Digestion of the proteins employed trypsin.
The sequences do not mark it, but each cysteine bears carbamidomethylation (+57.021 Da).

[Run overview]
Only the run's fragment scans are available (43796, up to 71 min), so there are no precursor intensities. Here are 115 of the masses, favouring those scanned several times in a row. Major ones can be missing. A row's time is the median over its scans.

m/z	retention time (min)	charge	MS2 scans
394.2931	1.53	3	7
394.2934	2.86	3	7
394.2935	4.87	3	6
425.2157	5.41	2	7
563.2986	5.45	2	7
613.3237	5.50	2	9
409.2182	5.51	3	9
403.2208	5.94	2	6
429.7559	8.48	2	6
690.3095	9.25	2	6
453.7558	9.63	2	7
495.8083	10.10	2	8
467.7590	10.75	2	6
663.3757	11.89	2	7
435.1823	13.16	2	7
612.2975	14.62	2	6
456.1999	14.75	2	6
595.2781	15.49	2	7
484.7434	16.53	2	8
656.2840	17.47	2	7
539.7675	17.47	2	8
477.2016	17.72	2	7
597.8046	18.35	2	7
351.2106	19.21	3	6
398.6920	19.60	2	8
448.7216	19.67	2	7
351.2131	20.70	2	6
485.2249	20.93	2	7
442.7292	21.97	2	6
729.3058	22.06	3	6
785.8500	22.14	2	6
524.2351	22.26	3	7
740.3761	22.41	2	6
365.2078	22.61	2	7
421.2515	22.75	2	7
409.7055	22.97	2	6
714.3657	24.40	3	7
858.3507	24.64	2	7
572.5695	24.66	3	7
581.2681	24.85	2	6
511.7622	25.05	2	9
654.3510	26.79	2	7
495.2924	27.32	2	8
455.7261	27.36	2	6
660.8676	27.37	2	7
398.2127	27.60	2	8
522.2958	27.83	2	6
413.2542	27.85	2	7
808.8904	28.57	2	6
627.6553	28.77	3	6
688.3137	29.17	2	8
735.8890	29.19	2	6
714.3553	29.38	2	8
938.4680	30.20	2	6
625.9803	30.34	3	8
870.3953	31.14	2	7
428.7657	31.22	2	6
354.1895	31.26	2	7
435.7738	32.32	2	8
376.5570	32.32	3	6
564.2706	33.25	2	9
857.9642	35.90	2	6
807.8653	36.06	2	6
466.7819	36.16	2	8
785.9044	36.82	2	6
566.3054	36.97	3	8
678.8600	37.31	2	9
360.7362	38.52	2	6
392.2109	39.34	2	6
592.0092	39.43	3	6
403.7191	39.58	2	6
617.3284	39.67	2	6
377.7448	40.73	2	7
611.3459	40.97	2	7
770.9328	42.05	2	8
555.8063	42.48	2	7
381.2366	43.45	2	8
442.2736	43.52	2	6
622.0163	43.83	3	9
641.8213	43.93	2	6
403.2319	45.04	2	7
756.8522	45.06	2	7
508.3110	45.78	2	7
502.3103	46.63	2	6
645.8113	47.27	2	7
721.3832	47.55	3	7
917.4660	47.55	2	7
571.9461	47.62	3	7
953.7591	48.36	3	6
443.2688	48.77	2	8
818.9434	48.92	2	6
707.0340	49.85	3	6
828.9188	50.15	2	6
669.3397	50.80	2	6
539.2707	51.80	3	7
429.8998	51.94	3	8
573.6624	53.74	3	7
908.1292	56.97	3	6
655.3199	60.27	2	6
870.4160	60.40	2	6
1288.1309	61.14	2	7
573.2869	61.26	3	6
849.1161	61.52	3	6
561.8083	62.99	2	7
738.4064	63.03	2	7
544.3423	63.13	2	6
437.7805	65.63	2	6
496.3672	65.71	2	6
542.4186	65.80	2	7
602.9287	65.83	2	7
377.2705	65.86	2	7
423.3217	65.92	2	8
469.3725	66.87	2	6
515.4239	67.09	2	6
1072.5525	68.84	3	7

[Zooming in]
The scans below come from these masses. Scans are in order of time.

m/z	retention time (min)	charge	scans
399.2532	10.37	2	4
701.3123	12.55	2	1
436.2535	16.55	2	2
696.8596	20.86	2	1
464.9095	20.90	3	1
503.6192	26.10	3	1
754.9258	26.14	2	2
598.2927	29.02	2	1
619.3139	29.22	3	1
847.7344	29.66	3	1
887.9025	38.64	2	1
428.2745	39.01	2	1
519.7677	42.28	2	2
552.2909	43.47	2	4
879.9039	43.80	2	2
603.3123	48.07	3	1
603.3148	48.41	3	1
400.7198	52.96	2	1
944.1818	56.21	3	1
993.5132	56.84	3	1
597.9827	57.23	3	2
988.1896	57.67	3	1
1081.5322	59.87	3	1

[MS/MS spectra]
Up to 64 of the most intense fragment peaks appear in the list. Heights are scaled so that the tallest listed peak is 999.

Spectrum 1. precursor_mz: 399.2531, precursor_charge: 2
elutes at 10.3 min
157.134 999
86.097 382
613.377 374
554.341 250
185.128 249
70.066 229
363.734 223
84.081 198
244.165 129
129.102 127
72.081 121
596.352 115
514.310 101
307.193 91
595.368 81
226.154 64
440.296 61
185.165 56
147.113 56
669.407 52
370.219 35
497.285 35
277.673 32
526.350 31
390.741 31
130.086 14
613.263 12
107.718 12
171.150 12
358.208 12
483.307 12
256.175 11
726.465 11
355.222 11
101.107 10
Call: AIVRNPK
Confidence: 99%
Ion assignments: 157.134 is a2 | 86.097 is imm(L/I) | 613.377 is y5 | 554.341 is b5 | 185.128 is b2 | 70.066 is imm(P) | 363.734 is y6²⁺ | 84.081 is imm(K-NH3) | 244.165 is y2 | 129.102 is y1-H2O | 72.081 is imm(V) | 596.352 is y5-NH3 | 514.310 is y4 | 307.193 is y5²⁺ | 226.154 is y2-H2O | 440.296 is b4 | 147.113 is y1 | 370.219 is int(VRN) | 497.285 is y4-NH3 | 277.673 is b5²⁺ | 390.741 is p-NH3²⁺ | 130.086 is y1-NH3 | 358.208 is y3 | 483.307 is int(IVRN) | 256.175 is int(VR) | 726.465 is y6 | 355.222 is y6-NH3²⁺ | 101.107 is imm(K)

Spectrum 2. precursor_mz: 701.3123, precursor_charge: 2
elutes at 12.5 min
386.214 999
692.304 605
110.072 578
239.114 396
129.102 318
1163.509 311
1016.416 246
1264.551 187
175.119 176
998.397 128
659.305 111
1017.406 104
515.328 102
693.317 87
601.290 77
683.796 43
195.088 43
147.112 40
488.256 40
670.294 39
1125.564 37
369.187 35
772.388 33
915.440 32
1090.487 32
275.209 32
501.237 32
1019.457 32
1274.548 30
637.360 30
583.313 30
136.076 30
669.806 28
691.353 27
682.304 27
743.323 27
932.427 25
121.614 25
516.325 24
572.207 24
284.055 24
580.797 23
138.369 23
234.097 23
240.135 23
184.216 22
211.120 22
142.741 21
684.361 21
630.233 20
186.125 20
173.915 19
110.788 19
Call: HTGSSCIGTDPNR
Confidence: 99%
Ion assignments: 386.214 is y3 | 692.304 is p-H2O²⁺ | 110.072 is imm(H) | 239.114 is b2 | 1163.509 is y11 | 1016.416 is b10 | 1264.551 is y12 | 175.119 is y1 | 998.397 is b10-H2O | 659.305 is y6 | 369.187 is y3-NH3 | 772.388 is y7 | 501.237 is y4 | 1019.457 is y9 | 743.323 is b7 | 932.427 is y8 | 211.120 is a2 | 630.233 is b6

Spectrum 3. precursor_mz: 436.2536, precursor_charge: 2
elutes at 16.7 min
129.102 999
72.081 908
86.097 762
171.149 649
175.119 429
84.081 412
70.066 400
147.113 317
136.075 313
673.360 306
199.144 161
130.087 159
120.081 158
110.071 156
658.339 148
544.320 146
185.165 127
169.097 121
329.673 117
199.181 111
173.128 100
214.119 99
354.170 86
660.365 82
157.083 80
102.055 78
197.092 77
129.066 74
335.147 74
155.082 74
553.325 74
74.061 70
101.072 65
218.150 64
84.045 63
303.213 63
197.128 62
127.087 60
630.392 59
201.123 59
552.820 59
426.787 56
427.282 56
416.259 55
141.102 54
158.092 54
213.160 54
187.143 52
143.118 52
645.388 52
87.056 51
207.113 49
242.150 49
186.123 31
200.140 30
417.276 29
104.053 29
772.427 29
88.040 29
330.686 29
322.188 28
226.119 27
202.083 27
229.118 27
Call: VVEQQIR
Confidence: 75%
Ion assignments: 72.081 is imm(V) | 86.097 is imm(L/I) | 171.149 is a2 | 175.119 is y1 | 673.360 is y5 | 199.144 is b2 | 544.320 is y4 | 102.055 is imm(E) | 101.072 is imm(Q) | 84.045 is imm(E-H2O) | 416.259 is y3 | 158.092 is y1-NH3 | 772.427 is y6

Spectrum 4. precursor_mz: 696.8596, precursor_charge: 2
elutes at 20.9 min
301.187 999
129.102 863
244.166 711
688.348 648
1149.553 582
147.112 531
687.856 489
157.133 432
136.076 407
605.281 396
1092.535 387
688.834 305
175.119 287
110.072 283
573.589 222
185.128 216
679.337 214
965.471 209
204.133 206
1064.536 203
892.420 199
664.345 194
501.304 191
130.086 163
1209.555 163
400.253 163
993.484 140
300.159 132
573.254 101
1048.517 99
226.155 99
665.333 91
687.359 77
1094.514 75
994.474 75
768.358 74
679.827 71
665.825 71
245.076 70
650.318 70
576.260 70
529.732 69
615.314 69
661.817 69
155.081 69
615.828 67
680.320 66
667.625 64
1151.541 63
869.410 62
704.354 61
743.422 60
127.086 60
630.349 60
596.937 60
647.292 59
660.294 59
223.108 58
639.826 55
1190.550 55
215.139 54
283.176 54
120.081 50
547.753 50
Call: YSNERIETVGPK
Confidence: 98%
Ion assignments: 301.187 is y3 | 129.102 is y1-H2O | 244.166 is y2 | 688.348 is p-NH3²⁺ | 1149.553 is b10 | 147.112 is y1 | 687.856 is p-H2O²⁺ | 136.076 is imm(Y) | 1092.535 is b9 | 1064.536 is a9 | 892.420 is b7 | 501.304 is y5 | 130.086 is y1-NH3 | 400.253 is y4 | 226.155 is y2-H2O | 155.081 is int(GP) | 743.422 is y7 | 127.086 is int(GP-CO) | 630.349 is y6 | 223.108 is a2 | 283.176 is y3-H2O

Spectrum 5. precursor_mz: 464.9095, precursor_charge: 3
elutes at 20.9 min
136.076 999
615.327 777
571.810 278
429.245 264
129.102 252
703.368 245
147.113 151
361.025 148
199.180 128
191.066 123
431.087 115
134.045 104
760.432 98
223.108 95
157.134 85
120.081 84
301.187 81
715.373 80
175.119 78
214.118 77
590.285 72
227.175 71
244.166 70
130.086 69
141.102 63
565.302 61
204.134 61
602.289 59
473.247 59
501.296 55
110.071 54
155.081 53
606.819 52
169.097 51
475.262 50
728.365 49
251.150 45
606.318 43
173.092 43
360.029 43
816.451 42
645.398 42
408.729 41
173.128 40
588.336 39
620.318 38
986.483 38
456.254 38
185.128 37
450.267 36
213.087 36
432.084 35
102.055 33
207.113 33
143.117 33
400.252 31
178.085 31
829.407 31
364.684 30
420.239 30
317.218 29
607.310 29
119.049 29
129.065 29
The same neutral mass as scan 4, in a different charge state and at about the same time. The peaks in common include that scan's y1, y2, y3, y4 and y5.
Call: YSNERIETVGPK
Confidence: 99%
Ion assignments: 136.076 is imm(Y) | 615.327 is y11²⁺ | 571.810 is y10²⁺ | 129.102 is y1-H2O | 147.113 is y1 | 223.108 is a2 | 301.187 is y3 | 244.166 is y2 | 130.086 is y1-NH3 | 501.296 is y5 | 155.081 is int(GP) | 606.819 is y11-NH3²⁺ | 606.318 is y11-H2O²⁺ | 450.267 is y8²⁺ | 102.055 is imm(E) | 400.252 is y4

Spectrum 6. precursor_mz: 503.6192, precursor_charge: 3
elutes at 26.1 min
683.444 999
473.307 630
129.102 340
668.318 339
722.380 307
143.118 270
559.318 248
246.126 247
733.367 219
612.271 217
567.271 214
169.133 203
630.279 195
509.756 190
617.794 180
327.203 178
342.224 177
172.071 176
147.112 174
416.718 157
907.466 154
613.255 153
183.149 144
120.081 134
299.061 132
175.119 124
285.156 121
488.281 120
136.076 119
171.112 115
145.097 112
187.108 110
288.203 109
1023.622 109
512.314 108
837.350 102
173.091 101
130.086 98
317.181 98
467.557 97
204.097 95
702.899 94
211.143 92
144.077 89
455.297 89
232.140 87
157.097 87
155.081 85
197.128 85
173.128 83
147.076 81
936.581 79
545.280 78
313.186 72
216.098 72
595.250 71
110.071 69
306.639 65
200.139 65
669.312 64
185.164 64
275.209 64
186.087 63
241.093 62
Call: NGSQVSGPVPLPTKK
Confidence: 99%
Ion assignments: 683.444 is y6 | 473.307 is y4 | 129.102 is y1-H2O | 612.271 is b7-H2O | 630.279 is b7 | 327.203 is int(PTK) | 342.224 is y6²⁺ | 172.071 is b2 | 147.112 is y1 | 613.255 is b7-NH3 | 1023.622 is y10 | 512.314 is y10²⁺ | 130.086 is y1-NH3 | 144.077 is a2 | 455.297 is y4-H2O | 936.581 is y9 | 275.209 is y2 | 241.093 is b3-H2O
Likely also present: VGQYAAEIR/2 at m/z 503.77, with 157.097 is b2 | 175.119 is y1 | 285.156 is b3 | 288.203 is y2 | 488.281 is y4 | 559.318 is y5 | 722.380 is y6 | 907.466 is y8

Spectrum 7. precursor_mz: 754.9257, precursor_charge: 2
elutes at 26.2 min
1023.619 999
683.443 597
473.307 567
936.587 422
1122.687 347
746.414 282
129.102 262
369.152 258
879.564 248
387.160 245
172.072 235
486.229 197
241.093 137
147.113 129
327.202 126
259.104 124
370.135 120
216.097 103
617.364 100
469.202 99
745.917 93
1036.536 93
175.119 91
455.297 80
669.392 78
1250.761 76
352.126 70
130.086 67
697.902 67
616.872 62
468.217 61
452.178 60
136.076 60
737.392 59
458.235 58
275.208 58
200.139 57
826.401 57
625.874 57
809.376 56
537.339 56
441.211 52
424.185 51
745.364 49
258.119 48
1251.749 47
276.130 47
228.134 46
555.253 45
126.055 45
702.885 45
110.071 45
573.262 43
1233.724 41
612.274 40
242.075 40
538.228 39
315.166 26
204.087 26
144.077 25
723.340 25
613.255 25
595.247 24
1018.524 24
The same neutral mass as scan 6, at another charge and at about the same time. Recurring here: scan 6's b2, y1, y2, y4, y6, y9 and y10.
Call: NGSQVSGPVPLPTKK
Confidence: 99%
Ion assignments: 1023.619 is y10 | 683.443 is y6 | 473.307 is y4 | 936.587 is y9 | 1122.687 is y11 | 746.414 is p-NH3²⁺ | 129.102 is y1-H2O | 369.152 is b4-H2O | 879.564 is y8 | 387.160 is b4 | 172.072 is b2 | 486.229 is b5 | 241.093 is b3-H2O | 147.113 is y1 | 327.202 is int(PTK) | 259.104 is b3 | 370.135 is b4-NH3 | 216.097 is int(SQ) | 617.364 is y12-NH3²⁺ | 469.202 is b5-NH3 | 745.917 is p-H2O²⁺ | 1036.536 is b11 | 455.297 is y4-H2O | 669.392 is y13²⁺ | 130.086 is y1-NH3 | 697.902 is y14²⁺ | 616.872 is y12-H2O²⁺ | 468.217 is b5-H2O | 458.235 is a5 | 275.208 is y2 | 200.139 is int(QV-CO) | 826.401 is b9 | 625.874 is y12²⁺ | 809.376 is b9-NH3 | 537.339 is int(PLPTK) | 228.134 is int(QV) | 555.253 is b6-H2O | 573.262 is b6 | 1233.724 is y12-NH3 | 612.274 is b7-H2O | 242.075 is b3-NH3 | 315.166 is int(SQV) | 144.077 is a2 | 613.255 is b7-NH3 | 1018.524 is b11-H2O

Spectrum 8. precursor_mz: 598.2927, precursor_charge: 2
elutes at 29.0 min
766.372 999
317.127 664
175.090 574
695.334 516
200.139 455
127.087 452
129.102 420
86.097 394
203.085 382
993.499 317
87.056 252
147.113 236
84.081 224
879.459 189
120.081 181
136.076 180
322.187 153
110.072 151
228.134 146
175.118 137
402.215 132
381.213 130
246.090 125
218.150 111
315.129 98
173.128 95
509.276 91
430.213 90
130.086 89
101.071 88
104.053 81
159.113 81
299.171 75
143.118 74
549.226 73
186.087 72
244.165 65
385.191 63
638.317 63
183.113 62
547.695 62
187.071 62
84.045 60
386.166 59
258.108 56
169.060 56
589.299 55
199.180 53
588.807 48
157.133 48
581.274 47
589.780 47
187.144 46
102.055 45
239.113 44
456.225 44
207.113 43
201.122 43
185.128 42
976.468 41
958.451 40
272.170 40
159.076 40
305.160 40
Call: AMNIAGEQYAK
Confidence: 99%
Ion assignments: 766.372 is y7 | 317.127 is b3 | 175.090 is a2 | 695.334 is y6 | 200.139 is y2-H2O | 129.102 is y1-H2O | 86.097 is imm(L/I) | 203.085 is b2 | 993.499 is y9 | 87.056 is imm(N) | 147.113 is y1 | 84.081 is imm(K-NH3) | 879.459 is y8 | 136.076 is imm(Y) | 228.134 is int(NI) | 402.215 is a4 | 381.213 is y3 | 246.090 is int(MN) | 218.150 is y2 | 315.129 is int(GEQ) | 509.276 is y4 | 430.213 is b4 | 130.086 is y1-NH3 | 101.071 is imm(Q) | 104.053 is imm(M) | 299.171 is int(NIA) | 638.317 is y5 | 187.071 is int(GE) | 84.045 is imm(E-H2O) | 386.166 is int(AGEQ) | 258.108 is int(EQ) | 169.060 is int(GE-H2O) | 157.133 is int(IA-CO) | 589.780 is p-NH3²⁺ | 102.055 is imm(E) | 201.122 is y2-NH3 | 185.128 is int(IA) | 976.468 is y9-NH3 | 159.076 is int(GE-CO)

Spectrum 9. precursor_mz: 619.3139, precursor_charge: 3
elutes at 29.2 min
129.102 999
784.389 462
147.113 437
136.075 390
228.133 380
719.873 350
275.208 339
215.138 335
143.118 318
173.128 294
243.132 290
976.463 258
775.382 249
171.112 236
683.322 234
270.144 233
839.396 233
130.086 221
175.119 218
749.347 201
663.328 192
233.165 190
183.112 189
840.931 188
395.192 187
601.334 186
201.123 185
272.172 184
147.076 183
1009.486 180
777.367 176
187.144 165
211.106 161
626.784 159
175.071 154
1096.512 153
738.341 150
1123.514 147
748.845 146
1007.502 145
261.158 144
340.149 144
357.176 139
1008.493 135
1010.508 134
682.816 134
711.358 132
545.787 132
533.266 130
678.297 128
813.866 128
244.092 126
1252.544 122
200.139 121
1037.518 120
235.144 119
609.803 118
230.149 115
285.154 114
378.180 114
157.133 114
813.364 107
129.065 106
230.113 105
Call: SSIELTKNENYWDKK via the M+1 peak
Confidence: 99%
Ion assignments: 129.102 is y1-H2O | 784.389 is y12²⁺ | 147.113 is y1 | 136.075 is imm(Y) | 719.873 is y11²⁺ | 275.208 is y2 | 775.382 is y12-H2O²⁺ | 270.144 is b3-H2O | 130.086 is y1-NH3 | 663.328 is y10²⁺ | 840.931 is y13²⁺ | 147.076 is a2 | 175.071 is b2 | 1096.512 is y8 | 711.358 is y11-NH3²⁺

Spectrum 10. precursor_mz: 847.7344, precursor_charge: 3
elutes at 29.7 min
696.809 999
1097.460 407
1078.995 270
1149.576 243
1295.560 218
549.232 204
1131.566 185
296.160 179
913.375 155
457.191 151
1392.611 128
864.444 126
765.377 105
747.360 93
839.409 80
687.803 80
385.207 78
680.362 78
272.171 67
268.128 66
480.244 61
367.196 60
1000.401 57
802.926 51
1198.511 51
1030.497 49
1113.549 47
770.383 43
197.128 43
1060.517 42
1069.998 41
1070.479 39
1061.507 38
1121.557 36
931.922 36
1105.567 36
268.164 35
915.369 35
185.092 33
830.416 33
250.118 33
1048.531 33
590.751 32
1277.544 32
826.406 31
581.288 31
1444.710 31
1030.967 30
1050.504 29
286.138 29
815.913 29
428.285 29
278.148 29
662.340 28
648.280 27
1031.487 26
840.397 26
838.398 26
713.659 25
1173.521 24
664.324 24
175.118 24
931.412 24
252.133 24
Call: VPSTPPTPSPSTPPTPSPSCCHPR
Confidence: 98%
Ion assignments: 696.809 is y12²⁺ | 1097.460 is y9 | 1078.995 is y20²⁺ | 1149.576 is b12 | 1295.560 is y11 | 549.232 is y9²⁺ | 1131.566 is b12-H2O | 296.160 is int(TPP) | 913.375 is y7 | 457.191 is y7²⁺ | 1392.611 is y12 | 864.444 is b9 | 687.803 is y12-H2O²⁺ | 385.207 is b4 | 680.362 is b7 | 272.171 is y2 | 268.128 is int(PST-H2O) | 480.244 is int(PSTPP) | 367.196 is b4-H2O | 1000.401 is y8 | 1198.511 is y10 | 197.128 is b2 | 1070.479 is y20-NH3²⁺ | 931.922 is y17²⁺ isotope | 185.092 is int(PS) | 1048.531 is b11 | 590.751 is y10-H2O²⁺ | 1277.544 is y11-H2O | 581.288 is int(PSTPPT) | 286.138 is int(PST) | 278.148 is int(TPP-H2O) | 648.280 is y11²⁺ | 175.118 is y1 | 931.412 is y17²⁺

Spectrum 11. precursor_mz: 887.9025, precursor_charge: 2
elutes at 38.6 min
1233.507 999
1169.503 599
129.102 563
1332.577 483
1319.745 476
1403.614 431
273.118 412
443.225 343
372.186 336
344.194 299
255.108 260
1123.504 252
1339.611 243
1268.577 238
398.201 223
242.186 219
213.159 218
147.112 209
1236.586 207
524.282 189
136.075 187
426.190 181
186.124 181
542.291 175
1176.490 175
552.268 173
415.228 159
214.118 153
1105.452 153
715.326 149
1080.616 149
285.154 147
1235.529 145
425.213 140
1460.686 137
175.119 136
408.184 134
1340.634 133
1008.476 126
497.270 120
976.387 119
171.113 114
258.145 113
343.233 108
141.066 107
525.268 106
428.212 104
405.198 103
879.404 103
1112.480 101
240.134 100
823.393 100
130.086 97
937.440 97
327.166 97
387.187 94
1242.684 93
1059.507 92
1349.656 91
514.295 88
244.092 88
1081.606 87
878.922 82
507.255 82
Call: GTNVAVGAENM[Oxidation]YFEEK
Confidence: 99%
Ion assignments: 1233.507 is y10 | 1169.503 is y10-CH4SO | 129.102 is y1-H2O | 1332.577 is y11 | 1403.614 is y12 | 273.118 is b3 | 443.225 is b5 | 372.186 is b4 | 344.194 is a4 | 255.108 is b3-H2O | 1339.611 is y12-CH4SO | 1268.577 is y11-CH4SO | 147.112 is y1 | 524.282 is b6-H2O | 136.075 is imm(Y) | 186.124 is int(NV-CO) | 542.291 is b6 | 1176.490 is y9 | 552.268 is y4 | 415.228 is a5 | 214.118 is int(NV) | 1105.452 is y8 | 715.326 is y5 | 285.154 is int(NVA) | 425.213 is b5-H2O | 171.113 is int(VA) | 258.145 is y2-H2O | 141.066 is b2-H2O | 525.268 is b6-NH3 | 405.198 is y3 | 130.086 is y1-NH3 | 387.187 is y3-H2O | 514.295 is a6 | 244.092 is int(EN)

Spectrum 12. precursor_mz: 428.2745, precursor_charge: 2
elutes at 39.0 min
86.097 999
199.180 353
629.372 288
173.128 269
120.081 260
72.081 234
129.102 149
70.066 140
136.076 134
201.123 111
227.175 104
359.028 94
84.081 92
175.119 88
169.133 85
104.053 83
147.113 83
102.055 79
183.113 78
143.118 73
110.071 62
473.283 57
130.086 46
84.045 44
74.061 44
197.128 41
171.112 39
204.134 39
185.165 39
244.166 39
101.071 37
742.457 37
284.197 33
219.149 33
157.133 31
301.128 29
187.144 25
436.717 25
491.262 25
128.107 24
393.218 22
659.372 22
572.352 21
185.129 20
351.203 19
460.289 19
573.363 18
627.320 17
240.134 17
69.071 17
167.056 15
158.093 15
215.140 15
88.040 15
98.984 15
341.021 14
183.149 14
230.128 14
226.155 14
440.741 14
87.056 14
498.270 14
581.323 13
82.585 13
Call: ILGVANLR
Confidence: 95%
Ion assignments: 86.097 is imm(L/I) | 199.180 is a2 | 629.372 is y6 | 72.081 is imm(V) | 227.175 is b2 | 175.119 is y1 | 143.118 is int(LG-CO) | 473.283 is y4 | 171.112 is int(LG) | 742.457 is y7 | 284.197 is b3 | 572.352 is y5 | 158.093 is y1-NH3 | 87.056 is imm(N)

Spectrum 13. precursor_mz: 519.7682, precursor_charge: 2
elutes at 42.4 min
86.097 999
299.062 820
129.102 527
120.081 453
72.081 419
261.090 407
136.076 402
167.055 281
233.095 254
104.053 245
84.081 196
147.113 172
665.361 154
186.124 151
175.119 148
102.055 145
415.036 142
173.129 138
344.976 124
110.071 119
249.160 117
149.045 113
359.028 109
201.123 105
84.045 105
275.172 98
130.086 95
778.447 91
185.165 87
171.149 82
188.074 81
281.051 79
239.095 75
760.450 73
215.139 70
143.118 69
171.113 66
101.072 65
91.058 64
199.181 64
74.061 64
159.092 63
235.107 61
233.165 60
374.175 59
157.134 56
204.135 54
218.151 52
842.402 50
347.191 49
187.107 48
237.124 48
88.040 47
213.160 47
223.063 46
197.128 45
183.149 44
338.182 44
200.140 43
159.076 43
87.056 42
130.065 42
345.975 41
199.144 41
Call: MELFGSVGKA
Confidence: 35%
Ion assignments: 86.097 is imm(L/I) | 120.081 is imm(F) | 72.081 is imm(V) | 261.090 is b2 | 233.095 is a2 | 104.053 is imm(M) | 84.081 is imm(K-NH3) | 665.361 is y7 | 102.055 is imm(E) | 201.123 is y2-NH3 | 84.045 is imm(E-H2O) | 275.172 is y3 | 778.447 is y8 | 374.175 is b3 | 218.151 is y2 | 200.140 is y2-H2O

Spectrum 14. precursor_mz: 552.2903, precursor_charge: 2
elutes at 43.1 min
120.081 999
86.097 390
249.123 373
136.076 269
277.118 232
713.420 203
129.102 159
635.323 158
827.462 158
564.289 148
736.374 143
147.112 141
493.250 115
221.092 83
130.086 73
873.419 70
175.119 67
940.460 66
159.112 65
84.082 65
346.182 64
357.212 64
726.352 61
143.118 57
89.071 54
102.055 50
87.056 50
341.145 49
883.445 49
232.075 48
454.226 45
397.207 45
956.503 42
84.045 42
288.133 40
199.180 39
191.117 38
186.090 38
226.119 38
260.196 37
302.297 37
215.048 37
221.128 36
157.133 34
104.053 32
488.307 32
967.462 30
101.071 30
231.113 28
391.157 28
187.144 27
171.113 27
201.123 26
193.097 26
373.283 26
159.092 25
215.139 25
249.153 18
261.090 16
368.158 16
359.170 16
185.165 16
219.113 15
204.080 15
Call: FENPQDILK
Confidence: 99%
Ion assignments: 120.081 is imm(F) | 86.097 is imm(L/I) | 249.123 is a2 | 277.118 is b2 | 713.420 is y6 | 129.102 is y1-H2O | 827.462 is y7 | 147.112 is y1 | 130.086 is y1-NH3 | 84.082 is imm(K-NH3) | 357.212 is y6²⁺ | 102.055 is imm(E) | 87.056 is imm(N) | 341.145 is int(ENP) | 454.226 is int(PQDI) | 956.503 is y8 | 84.045 is imm(E-H2O) | 226.119 is int(PQ) | 260.196 is y2 | 488.307 is y4 | 101.071 is imm(Q) | 391.157 is b3 | 373.283 is y3
Likely also present: YGFTAAFGGGR/2 at m/z 552.27, with 175.119 is y1 | 221.092 is b2 | 346.182 is y4 | 368.158 is b3 | 493.250 is y5 | 564.289 is y6 | 635.323 is y7 | 736.374 is y8 | 883.445 is y9 | 940.460 is y10

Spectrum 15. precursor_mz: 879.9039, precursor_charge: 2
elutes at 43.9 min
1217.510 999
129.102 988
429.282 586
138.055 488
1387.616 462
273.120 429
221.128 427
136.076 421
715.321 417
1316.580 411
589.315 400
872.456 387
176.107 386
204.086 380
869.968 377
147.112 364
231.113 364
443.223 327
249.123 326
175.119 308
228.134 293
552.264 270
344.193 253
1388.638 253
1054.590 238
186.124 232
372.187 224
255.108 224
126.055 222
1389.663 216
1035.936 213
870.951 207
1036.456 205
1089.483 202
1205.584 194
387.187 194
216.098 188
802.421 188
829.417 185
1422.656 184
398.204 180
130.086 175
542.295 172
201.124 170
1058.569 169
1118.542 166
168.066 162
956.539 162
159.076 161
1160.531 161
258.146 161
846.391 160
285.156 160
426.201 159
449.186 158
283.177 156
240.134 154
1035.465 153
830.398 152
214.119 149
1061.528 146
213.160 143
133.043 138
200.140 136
Compared with scan 11, this peptide measures about 16.00 Da lighter. The peaks in common include scan 11's b3, b4, b5, b6, y1, y4 and y5. Moved by the same mass: scan 11's y10 to 1217.510, y11 to 1316.580, y12 to 1387.616.
Call: GTNVAVGAENMYFEEK
Confidence: 99%
Ion assignments: 1217.510 is y10 | 129.102 is y1-H2O | 1387.616 is y12 | 273.120 is b3 | 136.076 is imm(Y) | 715.321 is y5 | 1316.580 is y11 | 147.112 is y1 | 443.223 is b5 | 228.134 is int(AVG) | 552.264 is y4 | 344.193 is a4 | 372.187 is b4 | 255.108 is b3-H2O | 387.187 is y3-H2O | 130.086 is y1-NH3 | 542.295 is b6 | 159.076 is b2 | 258.146 is y2-H2O | 285.156 is int(NVA) | 426.201 is b5-NH3

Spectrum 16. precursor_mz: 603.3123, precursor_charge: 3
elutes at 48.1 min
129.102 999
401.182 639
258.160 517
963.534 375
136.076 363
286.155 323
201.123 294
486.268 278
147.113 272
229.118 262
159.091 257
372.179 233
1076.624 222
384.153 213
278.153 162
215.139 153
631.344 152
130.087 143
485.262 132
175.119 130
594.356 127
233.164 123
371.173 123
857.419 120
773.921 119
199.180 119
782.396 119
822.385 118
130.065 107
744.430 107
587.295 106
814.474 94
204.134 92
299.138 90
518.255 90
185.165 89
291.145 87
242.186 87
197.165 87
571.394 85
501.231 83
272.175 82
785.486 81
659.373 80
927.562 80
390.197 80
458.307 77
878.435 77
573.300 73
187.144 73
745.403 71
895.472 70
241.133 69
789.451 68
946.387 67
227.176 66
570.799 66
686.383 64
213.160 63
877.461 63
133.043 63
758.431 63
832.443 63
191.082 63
Call: GGGFIDKM[Oxidation]IELLQADGK
Confidence: 90%
Ion assignments: 129.102 is y1-H2O | 147.113 is y1 | 631.344 is y6 | 130.087 is y1-NH3 | 485.262 is y9-NH3²⁺ | 822.385 is b8 | 744.430 is y7 | 204.134 is y2 | 518.255 is y5 | 501.231 is y5-NH3 | 390.197 is y4 | 745.403 is b14²⁺

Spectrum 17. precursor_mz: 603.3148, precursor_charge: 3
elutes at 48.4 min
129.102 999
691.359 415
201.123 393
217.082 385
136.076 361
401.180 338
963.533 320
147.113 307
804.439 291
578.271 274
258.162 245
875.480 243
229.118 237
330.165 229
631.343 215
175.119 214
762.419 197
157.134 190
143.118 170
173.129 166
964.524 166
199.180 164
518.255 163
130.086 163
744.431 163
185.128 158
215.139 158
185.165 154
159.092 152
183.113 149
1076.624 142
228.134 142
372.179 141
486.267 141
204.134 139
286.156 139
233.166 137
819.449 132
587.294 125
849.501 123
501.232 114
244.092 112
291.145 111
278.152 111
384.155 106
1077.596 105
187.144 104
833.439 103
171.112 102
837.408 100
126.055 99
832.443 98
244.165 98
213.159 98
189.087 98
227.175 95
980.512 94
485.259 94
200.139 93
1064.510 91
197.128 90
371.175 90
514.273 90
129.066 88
Same precursor as scan 16 and at about the same time. The peaks in common include that scan's y1, y2, y5, y6 and y7.
Call: GGGFIDKM[Oxidation]IELLQADGK
Confidence: 90%
Ion assignments: 129.102 is y1-H2O | 147.113 is y1 | 631.343 is y6 | 518.255 is y5 | 130.086 is y1-NH3 | 744.431 is y7 | 204.134 is y2 | 501.232 is y5-NH3 | 485.259 is y9-NH3²⁺ | 1064.510 is b10

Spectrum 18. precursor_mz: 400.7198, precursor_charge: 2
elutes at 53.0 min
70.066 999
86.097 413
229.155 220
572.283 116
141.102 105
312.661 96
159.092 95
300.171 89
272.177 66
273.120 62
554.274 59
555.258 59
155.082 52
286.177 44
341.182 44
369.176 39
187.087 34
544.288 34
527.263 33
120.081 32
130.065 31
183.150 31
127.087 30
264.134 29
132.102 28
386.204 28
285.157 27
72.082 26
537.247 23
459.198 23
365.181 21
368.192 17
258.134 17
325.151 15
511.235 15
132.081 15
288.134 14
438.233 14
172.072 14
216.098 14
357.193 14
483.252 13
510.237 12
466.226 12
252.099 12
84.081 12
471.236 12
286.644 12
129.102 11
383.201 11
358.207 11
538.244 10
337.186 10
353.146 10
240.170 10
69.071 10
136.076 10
Call: LGNWTPL
Confidence: 90%
Ion assignments: 70.066 is imm(P) | 86.097 is imm(L/I) | 229.155 is y2 | 572.283 is b5 | 159.092 is imm(W) | 554.274 is b5-H2O | 555.258 is b5-NH3 | 544.288 is a5 | 132.102 is y1 | 285.157 is b3 | 459.198 is int(GNWT) | 288.134 is int(WT) | 172.072 is int(GN) | 471.236 is b4

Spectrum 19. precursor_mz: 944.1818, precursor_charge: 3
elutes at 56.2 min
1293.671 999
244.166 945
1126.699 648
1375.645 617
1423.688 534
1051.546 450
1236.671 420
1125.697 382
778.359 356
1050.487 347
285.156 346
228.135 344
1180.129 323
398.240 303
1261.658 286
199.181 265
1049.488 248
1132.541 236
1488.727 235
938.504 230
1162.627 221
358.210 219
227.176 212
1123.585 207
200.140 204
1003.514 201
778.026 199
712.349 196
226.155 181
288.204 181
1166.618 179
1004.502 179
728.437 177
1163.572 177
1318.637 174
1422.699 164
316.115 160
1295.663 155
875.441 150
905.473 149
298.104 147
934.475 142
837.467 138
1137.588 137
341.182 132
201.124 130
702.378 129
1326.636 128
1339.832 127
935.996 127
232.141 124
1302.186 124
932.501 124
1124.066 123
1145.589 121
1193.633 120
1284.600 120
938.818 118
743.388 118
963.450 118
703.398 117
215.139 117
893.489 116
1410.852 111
Call: LLAEIADYFRPIRDEALDSGLLNPK via the M+1 peak
Confidence: 90%
Ion assignments: 1293.671 is b23²⁺ | 244.166 is y2 | 1051.546 is b18²⁺ | 1236.671 is b22²⁺ | 1180.129 is b21²⁺ | 398.240 is int(GLLN) | 199.181 is a2 | 358.210 is y3 | 227.176 is b2 | 1123.585 is b20²⁺ | 226.155 is y2-H2O | 728.437 is y7 | 316.115 is int(DEA) | 298.104 is int(DEA-H2O) | 837.467 is b14²⁺ | 341.182 is y3-NH3 | 1302.186 is y23²⁺ | 1145.589 is y20²⁺ | 1193.633 is y21-NH3²⁺

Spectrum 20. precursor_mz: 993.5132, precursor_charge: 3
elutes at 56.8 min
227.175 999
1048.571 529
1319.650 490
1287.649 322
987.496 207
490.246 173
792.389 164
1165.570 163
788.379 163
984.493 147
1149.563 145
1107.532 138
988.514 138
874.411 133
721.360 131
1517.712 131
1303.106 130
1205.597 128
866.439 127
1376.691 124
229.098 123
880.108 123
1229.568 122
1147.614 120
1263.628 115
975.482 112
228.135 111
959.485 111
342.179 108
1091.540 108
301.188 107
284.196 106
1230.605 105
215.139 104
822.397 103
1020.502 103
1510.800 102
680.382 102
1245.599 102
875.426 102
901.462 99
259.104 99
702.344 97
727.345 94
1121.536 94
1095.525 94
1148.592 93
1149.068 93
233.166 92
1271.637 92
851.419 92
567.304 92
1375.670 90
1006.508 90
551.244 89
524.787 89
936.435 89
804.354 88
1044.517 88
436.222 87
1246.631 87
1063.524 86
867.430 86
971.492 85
Call: ILIPMINEAAFIKMEGVSDIAGIDAAM[Oxidation]K via the M+1 peak
Confidence: 50%
Other candidates: ILIPMIN[Deamidated]EAAFIKMEGVSDIAGIDAAM[Oxidation]K [10%]
Either deamidation, or the instrument picked a heavier isotope.
Ion assignments for the first candidate: 227.175 is b2 | 1048.571 is b10-H2O | 1319.650 is y25²⁺ | 1287.649 is y25-CH4SO²⁺ | 987.496 is p-NH3³⁺ | 792.389 is y8 | 1149.563 is y22²⁺ isotope | 1107.532 is y11 | 721.360 is y7 | 1205.597 is y23²⁺ | 1263.628 is y13 | 301.188 is y3-CH4SO | 1020.502 is y10 | 1245.599 is y13-H2O | 1148.592 is b22-H2O²⁺ | 1149.068 is y22²⁺ | 551.244 is y5 | 436.222 is y4

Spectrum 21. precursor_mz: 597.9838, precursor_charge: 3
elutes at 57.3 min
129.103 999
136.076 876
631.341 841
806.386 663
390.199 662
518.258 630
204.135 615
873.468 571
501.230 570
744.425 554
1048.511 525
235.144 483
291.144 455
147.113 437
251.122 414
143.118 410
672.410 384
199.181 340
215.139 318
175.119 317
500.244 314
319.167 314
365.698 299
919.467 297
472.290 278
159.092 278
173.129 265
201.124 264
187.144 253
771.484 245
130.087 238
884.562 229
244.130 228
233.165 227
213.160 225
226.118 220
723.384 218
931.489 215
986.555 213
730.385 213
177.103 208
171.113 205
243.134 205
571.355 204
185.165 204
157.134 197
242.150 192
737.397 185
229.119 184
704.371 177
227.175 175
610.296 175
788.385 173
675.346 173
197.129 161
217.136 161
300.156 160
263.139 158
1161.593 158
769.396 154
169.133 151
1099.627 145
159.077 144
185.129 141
Relative to scan 16, this peptide measures about 15.99 Da lighter. Recurring here: that scan's y1, y2, y4, y5, y6 and y7. Shifted by that mass, divided by the ion's charge: scan 16's b8 to 806.386, b14²⁺ to 737.397.
Call: GGGFIDKMIELLQADGK
Confidence: 99%
Ion assignments: 129.103 is y1-H2O | 631.341 is y6 | 806.386 is b8 | 390.199 is y4 | 518.258 is y5 | 204.135 is y2 | 873.468 is y8 | 501.230 is y5-NH3 | 744.425 is y7 | 1048.511 is b10 | 147.113 is y1 | 251.122 is y5-NH3²⁺ | 199.181 is int(LL-CO) | 215.139 is int(IE-CO) | 500.244 is y5-H2O | 919.467 is b9 | 201.124 is int(ID-CO) | 130.087 is y1-NH3 | 244.130 is int(DK) | 986.555 is y9 | 243.134 is int(IE) | 242.150 is int(LQ) | 737.397 is b14²⁺ | 229.119 is int(ID) | 227.175 is int(LL) | 675.346 is b7 | 1161.593 is b11

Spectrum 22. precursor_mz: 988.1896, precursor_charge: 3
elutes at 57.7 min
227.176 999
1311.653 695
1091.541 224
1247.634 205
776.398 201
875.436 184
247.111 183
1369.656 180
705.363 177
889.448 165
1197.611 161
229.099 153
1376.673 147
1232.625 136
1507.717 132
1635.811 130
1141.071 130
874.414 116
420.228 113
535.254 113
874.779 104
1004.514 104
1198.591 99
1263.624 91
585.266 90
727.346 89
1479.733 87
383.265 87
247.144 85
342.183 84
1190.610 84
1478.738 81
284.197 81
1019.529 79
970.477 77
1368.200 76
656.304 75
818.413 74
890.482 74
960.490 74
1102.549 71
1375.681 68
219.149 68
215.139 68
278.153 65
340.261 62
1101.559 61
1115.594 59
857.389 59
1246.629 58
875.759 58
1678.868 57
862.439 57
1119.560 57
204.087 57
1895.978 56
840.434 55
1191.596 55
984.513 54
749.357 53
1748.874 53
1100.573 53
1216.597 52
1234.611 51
Call: ILIPMINEAAFIKMEGVSDIAGIDAAMK via the M+1 peak
Confidence: 99%
Ion assignments: 227.176 is b2 | 1311.653 is y25²⁺ | 1091.541 is y11 | 1247.634 is y13 | 776.398 is y8 | 705.363 is y7 | 1197.611 is y23²⁺ | 229.099 is int(PM) | 1376.673 is y14 | 1507.717 is y15 | 1635.811 is y16 | 1141.071 is y22²⁺ | 420.228 is y4 | 535.254 is y5 | 1004.514 is y10 | 342.183 is int(IPM) | 1190.610 is y12 | 1019.529 is y20²⁺ | 1368.200 is y26²⁺ | 818.413 is y16²⁺ | 278.153 is y2 | 340.261 is b3 | 1895.978 is y18 | 1748.874 is y17

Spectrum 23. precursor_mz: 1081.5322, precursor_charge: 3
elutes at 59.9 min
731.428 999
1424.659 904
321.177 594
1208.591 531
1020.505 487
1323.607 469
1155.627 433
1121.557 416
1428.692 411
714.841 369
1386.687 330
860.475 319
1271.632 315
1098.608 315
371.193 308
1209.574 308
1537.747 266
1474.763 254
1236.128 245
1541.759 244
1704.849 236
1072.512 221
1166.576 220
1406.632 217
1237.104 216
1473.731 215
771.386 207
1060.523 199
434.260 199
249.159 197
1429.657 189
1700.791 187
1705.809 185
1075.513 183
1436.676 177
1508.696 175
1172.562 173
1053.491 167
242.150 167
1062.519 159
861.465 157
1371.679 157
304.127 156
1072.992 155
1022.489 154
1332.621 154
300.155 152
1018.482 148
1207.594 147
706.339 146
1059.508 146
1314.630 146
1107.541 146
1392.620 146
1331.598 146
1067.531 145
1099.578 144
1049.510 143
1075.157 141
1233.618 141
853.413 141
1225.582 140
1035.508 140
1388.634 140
Call: GTYLDNFKNLFDLYITDSTCEPSLLSSK via the M+1 peak
Confidence: 99%
Ion assignments: 731.428 is y7 | 1424.659 is y13 | 321.177 is y3 | 1208.591 is y11 | 1020.505 is y9 | 1323.607 is y12 | 1121.557 is y10 | 1428.692 is b12 | 714.841 is b12²⁺ | 860.475 is y8 | 1537.747 is y14 | 1541.759 is b13 | 1704.849 is b14 | 1166.576 is b10 | 1406.632 is y13-H2O | 771.386 is b13²⁺ | 434.260 is y4 | 1700.791 is y15 | 1075.513 is p-NH3³⁺ | 1053.491 is b9 | 304.127 is b3-H2O | 1207.594 is y21-NH3²⁺ | 706.339 is b12-NH3²⁺ | 1035.508 is b9-H2O

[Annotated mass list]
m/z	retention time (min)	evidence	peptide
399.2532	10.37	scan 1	AIVRNPK
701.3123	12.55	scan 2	HTGSSCIGTDPNR
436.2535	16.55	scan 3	VVEQQIR (uncertain)
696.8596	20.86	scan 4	YSNERIETVGPK
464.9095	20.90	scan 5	YSNERIETVGPK
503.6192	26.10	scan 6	NGSQVSGPVPLPTKK
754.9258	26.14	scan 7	NGSQVSGPVPLPTKK
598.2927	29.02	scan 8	AMNIAGEQYAK
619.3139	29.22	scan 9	SSIELTKNENYWDKK via the M+1 peak
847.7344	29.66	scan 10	VPSTPPTPSPSTPPTPSPSCCHPR
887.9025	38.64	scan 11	GTNVAVGAENM[Oxidation]YFEEK
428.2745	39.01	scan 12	ILGVANLR
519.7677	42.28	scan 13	MELFGSVGKA (only a guess)
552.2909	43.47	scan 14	FENPQDILK
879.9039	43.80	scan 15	GTNVAVGAENMYFEEK
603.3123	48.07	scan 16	GGGFIDKM[Oxidation]IELLQADGK
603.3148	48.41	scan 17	GGGFIDKM[Oxidation]IELLQADGK
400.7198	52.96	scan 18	LGNWTPL
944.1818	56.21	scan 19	LLAEIADYFRPIRDEALDSGLLNPK via the M+1 peak
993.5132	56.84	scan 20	ILIPMINEAAFIKMEGVSDIAGIDAAM[Oxidation]K via the M+1 peak (uncertain)
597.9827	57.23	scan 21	GGGFIDKMIELLQADGK
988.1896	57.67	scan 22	ILIPMINEAAFIKMEGVSDIAGIDAAMK via the M+1 peak
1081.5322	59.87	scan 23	GTYLDNFKNLFDLYITDSTCEPSLLSSK via the M+1 peak